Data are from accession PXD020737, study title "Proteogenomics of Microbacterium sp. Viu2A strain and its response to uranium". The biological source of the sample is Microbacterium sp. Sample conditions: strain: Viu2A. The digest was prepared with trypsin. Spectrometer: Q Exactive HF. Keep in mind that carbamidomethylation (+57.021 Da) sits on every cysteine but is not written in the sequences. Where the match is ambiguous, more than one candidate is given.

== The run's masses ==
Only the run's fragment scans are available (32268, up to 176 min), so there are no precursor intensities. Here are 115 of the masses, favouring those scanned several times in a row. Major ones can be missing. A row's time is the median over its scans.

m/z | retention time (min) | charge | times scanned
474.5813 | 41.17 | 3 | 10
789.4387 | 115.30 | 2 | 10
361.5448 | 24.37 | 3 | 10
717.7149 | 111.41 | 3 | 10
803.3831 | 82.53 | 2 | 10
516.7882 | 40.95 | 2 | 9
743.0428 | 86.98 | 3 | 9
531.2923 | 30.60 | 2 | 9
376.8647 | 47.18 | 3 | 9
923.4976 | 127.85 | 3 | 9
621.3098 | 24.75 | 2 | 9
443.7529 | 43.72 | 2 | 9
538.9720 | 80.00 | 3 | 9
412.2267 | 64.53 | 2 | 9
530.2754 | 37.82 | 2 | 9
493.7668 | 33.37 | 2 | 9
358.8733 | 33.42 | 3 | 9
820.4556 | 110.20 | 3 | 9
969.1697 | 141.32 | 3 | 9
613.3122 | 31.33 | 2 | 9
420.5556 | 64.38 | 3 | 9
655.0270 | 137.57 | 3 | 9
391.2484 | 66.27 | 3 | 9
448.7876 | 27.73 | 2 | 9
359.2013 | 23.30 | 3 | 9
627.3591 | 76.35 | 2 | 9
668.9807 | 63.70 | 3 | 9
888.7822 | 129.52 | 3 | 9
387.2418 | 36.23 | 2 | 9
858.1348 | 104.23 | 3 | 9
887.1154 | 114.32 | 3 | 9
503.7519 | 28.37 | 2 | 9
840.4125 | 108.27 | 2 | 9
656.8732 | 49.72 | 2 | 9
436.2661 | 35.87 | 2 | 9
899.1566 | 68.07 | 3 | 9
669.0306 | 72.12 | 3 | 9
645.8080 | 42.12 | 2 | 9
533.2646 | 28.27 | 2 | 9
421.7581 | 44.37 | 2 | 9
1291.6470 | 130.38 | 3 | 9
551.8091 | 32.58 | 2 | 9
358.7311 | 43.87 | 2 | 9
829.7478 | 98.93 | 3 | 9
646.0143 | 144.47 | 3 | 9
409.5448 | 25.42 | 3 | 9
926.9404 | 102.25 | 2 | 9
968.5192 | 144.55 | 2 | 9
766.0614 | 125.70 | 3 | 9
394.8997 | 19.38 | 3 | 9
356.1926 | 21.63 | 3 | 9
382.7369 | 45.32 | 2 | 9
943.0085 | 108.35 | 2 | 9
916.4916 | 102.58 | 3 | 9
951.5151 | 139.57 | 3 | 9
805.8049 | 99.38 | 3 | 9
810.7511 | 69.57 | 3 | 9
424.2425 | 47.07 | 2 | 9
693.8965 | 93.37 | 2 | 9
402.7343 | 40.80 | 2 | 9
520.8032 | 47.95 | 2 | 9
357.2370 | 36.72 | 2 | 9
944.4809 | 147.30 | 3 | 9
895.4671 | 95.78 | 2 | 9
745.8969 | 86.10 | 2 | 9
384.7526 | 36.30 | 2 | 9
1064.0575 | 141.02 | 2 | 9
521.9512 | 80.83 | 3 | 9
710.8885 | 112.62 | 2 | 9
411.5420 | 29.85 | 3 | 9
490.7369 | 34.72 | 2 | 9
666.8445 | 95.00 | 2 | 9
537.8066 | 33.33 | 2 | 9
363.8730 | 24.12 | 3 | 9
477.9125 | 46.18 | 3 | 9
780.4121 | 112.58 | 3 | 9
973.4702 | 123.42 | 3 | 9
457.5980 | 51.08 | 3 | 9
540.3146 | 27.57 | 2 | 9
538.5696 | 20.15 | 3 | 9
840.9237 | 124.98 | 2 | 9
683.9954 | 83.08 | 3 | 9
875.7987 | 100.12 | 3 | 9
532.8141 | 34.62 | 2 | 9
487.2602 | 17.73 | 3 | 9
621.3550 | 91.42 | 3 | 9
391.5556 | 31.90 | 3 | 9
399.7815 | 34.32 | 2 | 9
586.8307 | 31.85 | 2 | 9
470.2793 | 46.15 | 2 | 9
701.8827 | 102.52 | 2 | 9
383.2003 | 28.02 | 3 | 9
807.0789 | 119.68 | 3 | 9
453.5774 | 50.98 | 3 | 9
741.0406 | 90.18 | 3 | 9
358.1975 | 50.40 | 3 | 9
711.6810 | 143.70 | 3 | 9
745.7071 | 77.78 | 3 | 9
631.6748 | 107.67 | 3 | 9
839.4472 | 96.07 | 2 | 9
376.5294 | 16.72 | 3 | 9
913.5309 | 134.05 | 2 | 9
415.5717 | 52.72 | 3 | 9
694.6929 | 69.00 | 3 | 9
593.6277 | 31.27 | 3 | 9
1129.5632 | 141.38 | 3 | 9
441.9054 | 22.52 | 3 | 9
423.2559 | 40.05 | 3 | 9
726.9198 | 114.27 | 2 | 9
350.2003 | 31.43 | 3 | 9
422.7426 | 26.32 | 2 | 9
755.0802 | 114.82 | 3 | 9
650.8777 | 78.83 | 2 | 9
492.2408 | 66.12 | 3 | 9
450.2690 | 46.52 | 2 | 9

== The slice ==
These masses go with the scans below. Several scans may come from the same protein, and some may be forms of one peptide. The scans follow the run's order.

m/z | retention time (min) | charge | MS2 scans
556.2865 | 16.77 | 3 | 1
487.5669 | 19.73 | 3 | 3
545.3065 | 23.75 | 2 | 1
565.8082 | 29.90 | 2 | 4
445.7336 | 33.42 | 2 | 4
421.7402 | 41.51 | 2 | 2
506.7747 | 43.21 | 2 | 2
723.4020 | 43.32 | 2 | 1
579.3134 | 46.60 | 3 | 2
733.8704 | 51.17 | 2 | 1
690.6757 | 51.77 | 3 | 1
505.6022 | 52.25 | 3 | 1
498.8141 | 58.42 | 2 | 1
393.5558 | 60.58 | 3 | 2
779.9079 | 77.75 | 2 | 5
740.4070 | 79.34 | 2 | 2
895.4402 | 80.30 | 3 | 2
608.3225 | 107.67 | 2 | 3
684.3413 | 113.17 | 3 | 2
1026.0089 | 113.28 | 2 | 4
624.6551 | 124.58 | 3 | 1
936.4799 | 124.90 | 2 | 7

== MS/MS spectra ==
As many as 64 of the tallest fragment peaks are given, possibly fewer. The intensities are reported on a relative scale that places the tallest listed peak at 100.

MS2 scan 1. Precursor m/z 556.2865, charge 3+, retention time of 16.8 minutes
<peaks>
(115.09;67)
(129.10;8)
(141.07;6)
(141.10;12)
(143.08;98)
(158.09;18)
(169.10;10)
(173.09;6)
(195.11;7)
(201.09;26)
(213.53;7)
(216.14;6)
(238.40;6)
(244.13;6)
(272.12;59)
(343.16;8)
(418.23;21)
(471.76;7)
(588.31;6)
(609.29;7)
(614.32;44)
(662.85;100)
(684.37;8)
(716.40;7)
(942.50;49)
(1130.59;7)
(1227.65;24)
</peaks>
Call: AAEAPPSTPEKGTGPTR
Match confidence: high, 99%
Source protein: Phosphocarrier protein HPr (MLI01_12750, A0A4Y4B7J7, Microbacterium maritypicum)
Fragment ions:
115.09,a2
141.10,internal AP-CO
143.08,b2
158.09,y1-NH3
169.10,internal AP
173.09,internal AE-CO
195.11,internal PP
201.09,internal AE
244.13,a3
272.12,b3
343.16,b4
471.76,y9²⁺
588.31,y6
609.29,internal PPSTPE
614.32,y12²⁺
662.85,y13²⁺
716.40,y7
942.50,y9
1130.59,y11
1227.65,y12

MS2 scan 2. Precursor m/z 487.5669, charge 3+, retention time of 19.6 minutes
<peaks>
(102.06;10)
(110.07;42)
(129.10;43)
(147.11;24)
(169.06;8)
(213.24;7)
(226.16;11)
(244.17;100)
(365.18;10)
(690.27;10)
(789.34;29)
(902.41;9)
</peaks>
Call: EGEIVRDDSTDPK
Match confidence: low, 60%
Source protein: O-methyltransferase (F6W70_05080, A0A4Y4B5N3, Microbacterium maritypicum), if the peptide is right
Fragment ions:
102.06,a1
129.10,y1-H2O
147.11,y1
169.06,b2-H2O
226.16,y2-H2O
244.17,y2

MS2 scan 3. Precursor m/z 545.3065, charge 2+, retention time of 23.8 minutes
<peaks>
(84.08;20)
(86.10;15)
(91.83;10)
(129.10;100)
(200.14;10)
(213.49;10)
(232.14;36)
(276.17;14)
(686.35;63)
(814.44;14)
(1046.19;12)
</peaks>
Call: FKKPELDGR
Match confidence: fairly high, 90%
Source protein: Alpha-hydroxy-acid oxidizing protein (NMQ05_13940, A0ACD4B3F7, Microbacterium maritypicum)
Fragment ions:
84.08,immonium K-NH3
86.10,immonium L/I
232.14,y2
276.17,b2
686.35,y6
814.44,y7

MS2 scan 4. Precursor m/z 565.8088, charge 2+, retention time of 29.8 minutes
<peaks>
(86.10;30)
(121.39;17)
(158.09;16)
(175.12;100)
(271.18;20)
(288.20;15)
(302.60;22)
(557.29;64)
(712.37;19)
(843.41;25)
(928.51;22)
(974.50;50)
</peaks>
Call: RINEGAAMIR
Match confidence: fairly high, 90%
Source protein: Pyridoxal 5'-phosphate synthase subunit PdxS (pdxS, A0AAD3X558, Microbacterium maritypicum)
Fragment ions:
86.10,immonium L/I
158.09,y1-NH3
175.12,y1
271.18,y2-NH3
288.20,y2
557.29,p-NH3²⁺
712.37,b7
843.41,b8
974.50,y9

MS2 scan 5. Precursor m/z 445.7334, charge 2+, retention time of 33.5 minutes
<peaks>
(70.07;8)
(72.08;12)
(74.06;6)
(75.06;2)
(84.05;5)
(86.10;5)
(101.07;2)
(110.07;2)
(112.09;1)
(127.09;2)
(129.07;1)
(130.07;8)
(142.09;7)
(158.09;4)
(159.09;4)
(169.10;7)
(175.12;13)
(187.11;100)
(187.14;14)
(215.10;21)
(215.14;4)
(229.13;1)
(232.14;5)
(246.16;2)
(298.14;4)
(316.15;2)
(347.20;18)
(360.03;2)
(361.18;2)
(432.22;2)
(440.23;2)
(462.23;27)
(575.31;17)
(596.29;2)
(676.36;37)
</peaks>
Call: DVTLDTAR
Match confidence: high, 99%
Source protein: ATP synthase subunit delta (atpH, A0AAD3ZZS2, Microbacterium maritypicum)
Fragment ions:
72.08,immonium V
74.06,immonium T
86.10,immonium L/I
112.09,immonium R-NH3
158.09,y1-NH3
175.12,y1
187.11,a2
187.14,internal TL-CO
215.10,b2
215.14,internal TL
229.13,y2-NH3
246.16,y2
298.14,b3-H2O
316.15,b3
347.20,y3
462.23,y4
575.31,y5
676.36,y6

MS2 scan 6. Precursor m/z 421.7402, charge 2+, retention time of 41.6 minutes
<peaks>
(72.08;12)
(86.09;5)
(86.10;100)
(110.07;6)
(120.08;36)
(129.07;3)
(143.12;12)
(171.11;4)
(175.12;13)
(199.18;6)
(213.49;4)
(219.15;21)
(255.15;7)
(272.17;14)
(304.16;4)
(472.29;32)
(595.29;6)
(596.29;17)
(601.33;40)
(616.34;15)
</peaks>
Call: AGIESLPR
Match confidence: fairly high, 95%
Source protein: Amino acid ABC transporter permease (PWF71_05925, A0AAJ5VDF5, Microbacterium maritypicum)
Fragment ions:
86.10,immonium L/I
129.07,b2
143.12,internal GI-CO
171.11,internal GI
175.12,y1
255.15,y2-NH3
272.17,y2
472.29,y4
601.33,y5

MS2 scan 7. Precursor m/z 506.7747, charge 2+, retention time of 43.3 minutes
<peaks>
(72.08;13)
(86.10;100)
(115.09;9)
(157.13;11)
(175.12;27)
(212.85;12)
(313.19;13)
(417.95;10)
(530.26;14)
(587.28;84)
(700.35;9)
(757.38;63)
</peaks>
Call: AALGIGPEER
Match confidence: high, 99%
Source protein: Glycosyl/glycerophosphate transferase (MLI01_17210, A0A4Y4B5B2, Microbacterium maritypicum)
Fragment ions:
86.10,immonium L/I
115.09,a2
175.12,y1
313.19,b4
530.26,y4
587.28,y5
700.35,y6
757.38,y7

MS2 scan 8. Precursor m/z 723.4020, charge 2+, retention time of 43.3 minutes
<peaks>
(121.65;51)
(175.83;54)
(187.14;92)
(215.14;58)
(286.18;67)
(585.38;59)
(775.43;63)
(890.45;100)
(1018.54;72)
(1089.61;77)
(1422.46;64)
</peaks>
Call: TLAAAKDVTLDTAR
Match confidence: fairly high, 90%
Source protein: ATP synthase subunit delta (atpH, A0AAD3ZZS2, Microbacterium maritypicum)
Fragment ions:
187.14,a2
215.14,b2
286.18,b3
775.43,y7
890.45,y8
1018.54,y9
1089.61,y10

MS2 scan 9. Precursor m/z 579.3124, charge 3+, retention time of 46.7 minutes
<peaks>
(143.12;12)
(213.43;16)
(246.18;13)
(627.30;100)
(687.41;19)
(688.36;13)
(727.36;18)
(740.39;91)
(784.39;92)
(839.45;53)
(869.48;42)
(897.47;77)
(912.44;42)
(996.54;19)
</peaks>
Call: LRDAGVDGIVLSNHGGR
Match confidence: fairly high, 90%
Source protein: Alpha-hydroxy-acid oxidizing protein (NMQ05_13940, A0ACD4B3F7, Microbacterium maritypicum)
Fragment ions:
627.30,y6
727.36,b7
740.39,y7
784.39,b8
839.45,y8
869.48,a9
897.47,b9
996.54,b10

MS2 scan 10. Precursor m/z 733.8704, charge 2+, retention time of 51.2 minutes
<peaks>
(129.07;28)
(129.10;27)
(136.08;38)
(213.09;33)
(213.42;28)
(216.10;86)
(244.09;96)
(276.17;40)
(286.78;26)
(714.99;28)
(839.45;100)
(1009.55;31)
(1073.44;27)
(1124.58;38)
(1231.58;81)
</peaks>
Call: DAGVDGIVLSNHGGR
Match confidence: fairly high, 90%
Source protein: Alpha-hydroxy-acid oxidizing protein (NMQ05_13940, A0ACD4B3F7, Microbacterium maritypicum)
Fragment ions:
129.07,internal AG
216.10,a3
244.09,b3
839.45,y8
1009.55,y10
1124.58,y11

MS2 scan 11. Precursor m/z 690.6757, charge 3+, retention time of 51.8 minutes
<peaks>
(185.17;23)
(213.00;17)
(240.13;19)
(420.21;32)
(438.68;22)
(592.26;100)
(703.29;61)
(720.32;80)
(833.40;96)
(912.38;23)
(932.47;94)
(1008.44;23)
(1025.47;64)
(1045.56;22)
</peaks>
Call: QHGGETNTSLIVLQGDGSEK
Match confidence: fairly high, 90%
Source protein: Amino acid ABC transporter permease (PWF71_05925, A0AAJ5VDF5, Microbacterium maritypicum)
Fragment ions:
420.21,y4
592.26,y6
703.29,y7-NH3
720.32,y7
833.40,y8
912.38,b9
932.47,y9
1008.44,b10-NH3
1025.47,b10
1045.56,y10

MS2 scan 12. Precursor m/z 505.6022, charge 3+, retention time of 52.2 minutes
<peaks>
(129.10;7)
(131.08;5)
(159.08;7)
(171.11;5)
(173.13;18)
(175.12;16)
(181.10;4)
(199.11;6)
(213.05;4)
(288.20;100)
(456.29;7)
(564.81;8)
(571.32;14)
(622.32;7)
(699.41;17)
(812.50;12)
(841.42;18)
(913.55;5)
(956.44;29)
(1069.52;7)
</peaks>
Call: ASIDAAGVGDRVDIR
Match confidence: fairly high, 90%
Source protein: O-methyltransferase (F6W70_05080, A0A4Y4B5N3, Microbacterium maritypicum)
Fragment ions:
131.08,a2
159.08,b2
175.12,y1
288.20,y2
564.81,y11²⁺
622.32,y12²⁺

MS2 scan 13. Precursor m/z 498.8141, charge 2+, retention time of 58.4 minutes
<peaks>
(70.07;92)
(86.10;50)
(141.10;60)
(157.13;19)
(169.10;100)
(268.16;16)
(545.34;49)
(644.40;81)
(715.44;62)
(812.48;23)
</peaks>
Call: LAPAVLTGVR
Match confidence: fairly high, 90%
Source protein: Glycosyl/glycerophosphate transferase (MLI01_17210, A0A4Y4B5B2, Microbacterium maritypicum)
Fragment ions:
70.07,immonium P
86.10,immonium L/I
141.10,internal AP-CO
157.13,a2
169.10,internal AP
268.16,internal PAV
545.34,y5
644.40,y6
715.44,y7
812.48,y8

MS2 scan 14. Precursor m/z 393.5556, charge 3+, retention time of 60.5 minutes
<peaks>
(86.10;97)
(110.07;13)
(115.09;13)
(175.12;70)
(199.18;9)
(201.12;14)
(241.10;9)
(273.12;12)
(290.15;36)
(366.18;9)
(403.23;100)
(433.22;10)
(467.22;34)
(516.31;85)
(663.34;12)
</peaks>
Call: DIHTPVLLDR
Match confidence: high, 99%
Source protein: 16S rRNA (Cytosine(1402)-N(4))-methyltransferase RsmH (rsmH, A0ACD4BA88, Microbacterium maritypicum)
Fragment ions:
86.10,immonium L/I
110.07,immonium H
175.12,y1
201.12,a2
273.12,y2-NH3
290.15,y2
366.18,b3
403.23,y3
467.22,b4
516.31,y4
663.34,b6

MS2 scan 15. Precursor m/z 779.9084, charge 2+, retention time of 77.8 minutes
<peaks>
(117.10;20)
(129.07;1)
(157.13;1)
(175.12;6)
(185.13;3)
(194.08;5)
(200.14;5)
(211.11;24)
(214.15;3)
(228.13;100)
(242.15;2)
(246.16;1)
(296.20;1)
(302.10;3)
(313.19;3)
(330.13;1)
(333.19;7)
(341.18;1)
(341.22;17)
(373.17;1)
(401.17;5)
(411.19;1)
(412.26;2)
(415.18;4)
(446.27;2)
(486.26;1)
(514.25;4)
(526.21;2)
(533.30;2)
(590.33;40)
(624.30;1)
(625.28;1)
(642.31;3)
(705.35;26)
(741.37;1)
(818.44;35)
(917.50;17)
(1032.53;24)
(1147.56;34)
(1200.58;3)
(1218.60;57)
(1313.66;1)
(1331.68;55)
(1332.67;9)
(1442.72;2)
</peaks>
Call: VQIADDVIDGSISAR
Match confidence: high, 99%
Source protein: ATP synthase subunit delta (atpH, A0AAD3ZZS2, Microbacterium maritypicum)
Fragment ions:
157.13,internal IA-CO
175.12,y1
185.13,internal IA
200.14,a2
211.11,b2-NH3
214.15,internal QI-CO
228.13,b2
242.15,internal QI
246.16,y2
302.10,internal ADD
313.19,internal QIA
330.13,internal DDV
333.19,y3
341.22,b3
373.17,internal IDGS
401.17,internal ADDV
412.26,b4
415.18,internal IADD
446.27,y4
533.30,y5
590.33,y6
624.30,b6-H2O
625.28,b6-NH3
642.31,b6
705.35,y7
741.37,b7
818.44,y8
917.50,y9
1032.53,y10
1147.56,y11
1200.58,y12-H2O
1218.60,y12
1313.66,b13
1331.68,y13
1442.72,y14-NH3

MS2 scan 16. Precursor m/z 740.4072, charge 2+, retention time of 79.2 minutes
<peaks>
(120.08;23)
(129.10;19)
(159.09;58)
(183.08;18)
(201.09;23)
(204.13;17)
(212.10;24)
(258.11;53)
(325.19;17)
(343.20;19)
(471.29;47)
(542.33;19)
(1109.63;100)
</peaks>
Call: EAGLPEIEVAPVAGK
Match confidence: fairly high, 90%
Source protein: O-methyltransferase (F6W70_05080, A0A4Y4B5N3, Microbacterium maritypicum)
Fragment ions:
129.10,y1-H2O
183.08,b2-H2O
201.09,b2
204.13,y2
258.11,b3
325.19,internal PVAG
471.29,y5
542.33,y6
1109.63,y11

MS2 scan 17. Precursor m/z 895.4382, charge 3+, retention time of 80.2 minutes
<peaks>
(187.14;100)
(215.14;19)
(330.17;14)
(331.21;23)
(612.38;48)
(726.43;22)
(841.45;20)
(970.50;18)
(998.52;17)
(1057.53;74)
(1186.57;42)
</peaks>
Call: TLDAGSDKPLPFANAESEDNPALGVR
Match confidence: fairly high, 90%
Source protein: Phosphocarrier protein HPr (MLI01_12750, A0A4Y4B7J7, Microbacterium maritypicum)
Fragment ions:
187.14,a2
215.14,b2
330.17,b3
331.21,y3
612.38,y6
726.43,y7
841.45,y8
970.50,y9
998.52,b10
1057.53,y10
1186.57,y11

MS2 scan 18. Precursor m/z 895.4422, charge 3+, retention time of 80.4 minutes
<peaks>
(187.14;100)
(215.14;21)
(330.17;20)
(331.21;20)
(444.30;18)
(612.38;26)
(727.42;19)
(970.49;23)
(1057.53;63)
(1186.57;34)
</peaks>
The same precursor as scan 17 and at about the same time. The peaks in common include scan 17's b2, b3, y3, y6, y9, y10 and y11.
Call: TLDAGSDKPLPFANAESEDNPALGVR
Match confidence: fairly high, 90%
Source protein: Phosphocarrier protein HPr (MLI01_12750, A0A4Y4B7J7, Microbacterium maritypicum)
Fragment ions:
187.14,a2
215.14,b2
330.17,b3
331.21,y3
444.30,y4
612.38,y6
970.49,y9
1057.53,y10
1186.57,y11

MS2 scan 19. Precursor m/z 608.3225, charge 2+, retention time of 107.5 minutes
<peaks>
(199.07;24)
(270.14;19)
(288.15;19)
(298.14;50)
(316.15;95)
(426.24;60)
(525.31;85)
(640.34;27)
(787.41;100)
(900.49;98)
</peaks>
Call: [Acetyl]-SSVLFDVPGPR
Match confidence: high, 99%
Source protein: Amino acid ABC transporter permease (PWF71_05925, A0AAJ5VDF5, Microbacterium maritypicum)
Fragment ions:
199.07,b2-H2O
288.15,a3
298.14,b3-H2O
316.15,b3
426.24,y4
525.31,y5
640.34,y6
787.41,y7
900.49,y8

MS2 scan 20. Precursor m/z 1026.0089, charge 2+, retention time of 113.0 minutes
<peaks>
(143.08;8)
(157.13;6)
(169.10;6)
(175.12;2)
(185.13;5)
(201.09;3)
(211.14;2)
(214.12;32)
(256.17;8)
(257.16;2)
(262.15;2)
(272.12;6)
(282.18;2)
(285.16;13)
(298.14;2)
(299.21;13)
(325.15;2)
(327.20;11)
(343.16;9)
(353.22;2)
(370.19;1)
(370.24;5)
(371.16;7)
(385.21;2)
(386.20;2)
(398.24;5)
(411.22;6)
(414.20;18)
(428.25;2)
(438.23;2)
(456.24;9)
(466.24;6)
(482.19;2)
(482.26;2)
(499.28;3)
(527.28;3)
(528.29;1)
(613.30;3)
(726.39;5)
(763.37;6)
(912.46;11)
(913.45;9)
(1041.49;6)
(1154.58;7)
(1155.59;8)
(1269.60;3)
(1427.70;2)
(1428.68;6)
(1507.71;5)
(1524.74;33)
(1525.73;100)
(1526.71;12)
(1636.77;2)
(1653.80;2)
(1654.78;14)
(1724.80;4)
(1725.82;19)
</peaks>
Call: AAAIAEPGTDIEGELFGFSR
Match confidence: high, 99%
Source protein: ATP synthase subunit delta (atpH, A0AAD3ZZS2, Microbacterium maritypicum)
Fragment ions:
143.08,b2
175.12,y1
214.12,b3
256.17,internal AAI
262.15,y2
299.21,a4
327.20,b4
370.24,a5
371.16,internal PGTD
385.21,internal AIAE
398.24,b5
411.22,internal IAEP
466.24,y4
499.28,a6
527.28,b6
613.30,y5
726.39,y6
912.46,y8
1041.49,y9
1154.58,y10
1155.59,y10 13C
1269.60,y11
1507.71,y14-NH3
1524.74,y14
1724.80,y16

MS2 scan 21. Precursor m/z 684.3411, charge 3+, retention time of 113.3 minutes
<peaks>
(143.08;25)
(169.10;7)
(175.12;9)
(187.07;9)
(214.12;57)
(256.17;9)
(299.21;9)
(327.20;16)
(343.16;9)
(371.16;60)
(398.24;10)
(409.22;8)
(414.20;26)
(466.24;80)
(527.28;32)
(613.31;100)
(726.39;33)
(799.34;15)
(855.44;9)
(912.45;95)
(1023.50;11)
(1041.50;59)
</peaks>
Same neutral mass as scan 20, at another charge and at about the same time. Shared peaks include scan 20's b5, b6, y1, y4, y5, y6, y8 and y9.
Call: AAAIAEPGTDIEGELFGFSR
Match confidence: high, 99%
Source protein: ATP synthase subunit delta (atpH, A0AAD3ZZS2, Microbacterium maritypicum)
Fragment ions:
143.08,b2
175.12,y1
187.07,internal EG
214.12,b3
256.17,internal AAI
299.21,a4
327.20,b4
371.16,internal PGTD
398.24,b5
409.22,y3
466.24,y4
527.28,b6
613.31,y5
726.39,y6
855.44,y7
912.45,y8
1023.50,y9-H2O
1041.50,y9

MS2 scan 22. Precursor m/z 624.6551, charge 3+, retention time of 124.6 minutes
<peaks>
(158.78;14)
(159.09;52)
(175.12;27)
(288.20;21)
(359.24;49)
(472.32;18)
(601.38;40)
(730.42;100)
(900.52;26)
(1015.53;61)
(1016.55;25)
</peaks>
Call: WSNAGELVDGIEELAIR
Match confidence: high, 99%
Source protein: ATP synthase subunit delta (atpH, A0AAD3ZZS2, Microbacterium maritypicum)
Fragment ions:
159.09,immonium W
175.12,y1
288.20,y2
359.24,y3
472.32,y4
601.38,y5
730.42,y6
900.52,y8
1015.53,y9

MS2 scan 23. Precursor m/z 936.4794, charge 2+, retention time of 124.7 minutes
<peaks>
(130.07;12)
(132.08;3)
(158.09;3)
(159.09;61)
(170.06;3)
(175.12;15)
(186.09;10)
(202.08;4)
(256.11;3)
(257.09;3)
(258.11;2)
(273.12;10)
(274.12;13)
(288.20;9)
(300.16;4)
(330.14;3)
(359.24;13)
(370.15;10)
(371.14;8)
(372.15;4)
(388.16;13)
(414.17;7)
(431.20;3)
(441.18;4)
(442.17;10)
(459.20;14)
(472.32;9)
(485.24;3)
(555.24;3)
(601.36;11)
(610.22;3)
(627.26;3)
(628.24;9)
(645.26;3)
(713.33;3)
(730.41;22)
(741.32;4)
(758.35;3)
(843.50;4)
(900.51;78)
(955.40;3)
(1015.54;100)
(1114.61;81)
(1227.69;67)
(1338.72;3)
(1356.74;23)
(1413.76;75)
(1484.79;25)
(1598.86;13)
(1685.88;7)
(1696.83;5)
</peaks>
The same neutral mass as scan 22, at another charge and at about the same time. Shared peaks include that scan's y1, y2, y3, y4, y5, y6, y8 and y9.
Call: WSNAGELVDGIEELAIR
Match confidence: high, 99%
Source protein: ATP synthase subunit delta (atpH, A0AAD3ZZS2, Microbacterium maritypicum)
Fragment ions:
158.09,y1-NH3
159.09,immonium W
175.12,y1
186.09,internal NA
202.08,internal SN
256.11,b2-H2O
273.12,internal SNA
274.12,b2
288.20,y2
300.16,internal GEL
330.14,internal SNAG
359.24,y3
370.15,b3-H2O
371.14,b3-NH3
388.16,b3
431.20,a4
459.20,b4
472.32,y4
601.36,y5
627.26,b6-H2O
628.24,b6-NH3
645.26,b6
730.41,y6
741.32,b7-NH3
758.35,b7
843.50,y7
900.51,y8
1015.54,y9
1114.61,y10
1227.69,y11
1338.72,y12-H2O
1356.74,y12
1413.76,y13
1484.79,y14
1685.88,y16

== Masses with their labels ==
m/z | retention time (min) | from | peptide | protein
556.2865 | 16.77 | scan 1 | AAEAPPSTPEKGTGPTR | Phosphocarrier protein HPr (A0A4Y4B7J7)
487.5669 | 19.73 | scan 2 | EGEIVRDDSTDPK (uncertain) | O-methyltransferase (A0A4Y4B5N3), if the peptide is right
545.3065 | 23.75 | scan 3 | FKKPELDGR | Alpha-hydroxy-acid oxidizing protein (A0ACD4B3F7)
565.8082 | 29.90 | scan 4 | RINEGAAMIR | pdxS
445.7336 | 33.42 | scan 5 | DVTLDTAR | atpH
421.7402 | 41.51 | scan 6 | AGIESLPR | Amino acid ABC transporter permease (A0AAJ5VDF5)
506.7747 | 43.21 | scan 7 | AALGIGPEER | Glycosyl/glycerophosphate transferase (A0A4Y4B5B2)
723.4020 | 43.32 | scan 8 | TLAAAKDVTLDTAR | atpH
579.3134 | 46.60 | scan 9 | LRDAGVDGIVLSNHGGR | Alpha-hydroxy-acid oxidizing protein (A0ACD4B3F7)
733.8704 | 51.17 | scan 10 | DAGVDGIVLSNHGGR | Alpha-hydroxy-acid oxidizing protein (A0ACD4B3F7)
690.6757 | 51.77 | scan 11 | QHGGETNTSLIVLQGDGSEK | Amino acid ABC transporter permease (A0AAJ5VDF5)
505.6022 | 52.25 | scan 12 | ASIDAAGVGDRVDIR | O-methyltransferase (A0A4Y4B5N3)
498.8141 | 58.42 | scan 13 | LAPAVLTGVR | Glycosyl/glycerophosphate transferase (A0A4Y4B5B2)
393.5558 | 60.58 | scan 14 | DIHTPVLLDR | rsmH
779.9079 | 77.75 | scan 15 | VQIADDVIDGSISAR | atpH
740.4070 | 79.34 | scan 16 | EAGLPEIEVAPVAGK | O-methyltransferase (A0A4Y4B5N3)
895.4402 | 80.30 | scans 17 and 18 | TLDAGSDKPLPFANAESEDNPALGVR | Phosphocarrier protein HPr (A0A4Y4B7J7)
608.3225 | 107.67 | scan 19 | [Acetyl]-SSVLFDVPGPR | Amino acid ABC transporter permease (A0AAJ5VDF5)
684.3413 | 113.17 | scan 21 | AAAIAEPGTDIEGELFGFSR | atpH
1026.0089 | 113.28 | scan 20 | AAAIAEPGTDIEGELFGFSR | atpH
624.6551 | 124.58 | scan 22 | WSNAGELVDGIEELAIR | atpH
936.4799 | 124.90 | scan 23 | WSNAGELVDGIEELAIR | atpH

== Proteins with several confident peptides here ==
- Scans 1, 17 and 18: 2 peptides of Phosphocarrier protein HPr (MLI01_12750, A0A4Y4B7J7, Microbacterium maritypicum). These scans cover residues 264-280 and 605-630 of its 836 residues.
- Scans 3, 9 and 10: 3 peptides of Alpha-hydroxy-acid oxidizing protein (NMQ05_13940, A0ACD4B3F7, Microbacterium maritypicum). These scans cover residues 18-26 and 287-303 of its 419 residues.
- Scans 5, 8, 15, 20, 21, 22 and 23: 5 peptides of ATP synthase subunit delta (atpH, A0AAD3ZZS2, Microbacterium maritypicum). These scans cover residues 15-28, 84-120 and 239-253 of its 263 residues.
- Scans 6, 11 and 19: 3 peptides of Amino acid ABC transporter permease (PWF71_05925, A0AAJ5VDF5, Microbacterium maritypicum). These scans cover residues 2-12, 156-163 and 279-298 of its 300 residues.
- Scans 7 and 13: 2 peptides of Glycosyl/glycerophosphate transferase (MLI01_17210, A0A4Y4B5B2, Microbacterium maritypicum). These scans cover residues 82-91 and 296-305 of its 478 residues.
- Scans 12 and 16: 2 peptides of O-methyltransferase (F6W70_05080, A0A4Y4B5N3, Microbacterium maritypicum). These scans cover residues 35-49 and 102-116 of its 219 residues. Scan 2 may belong here too.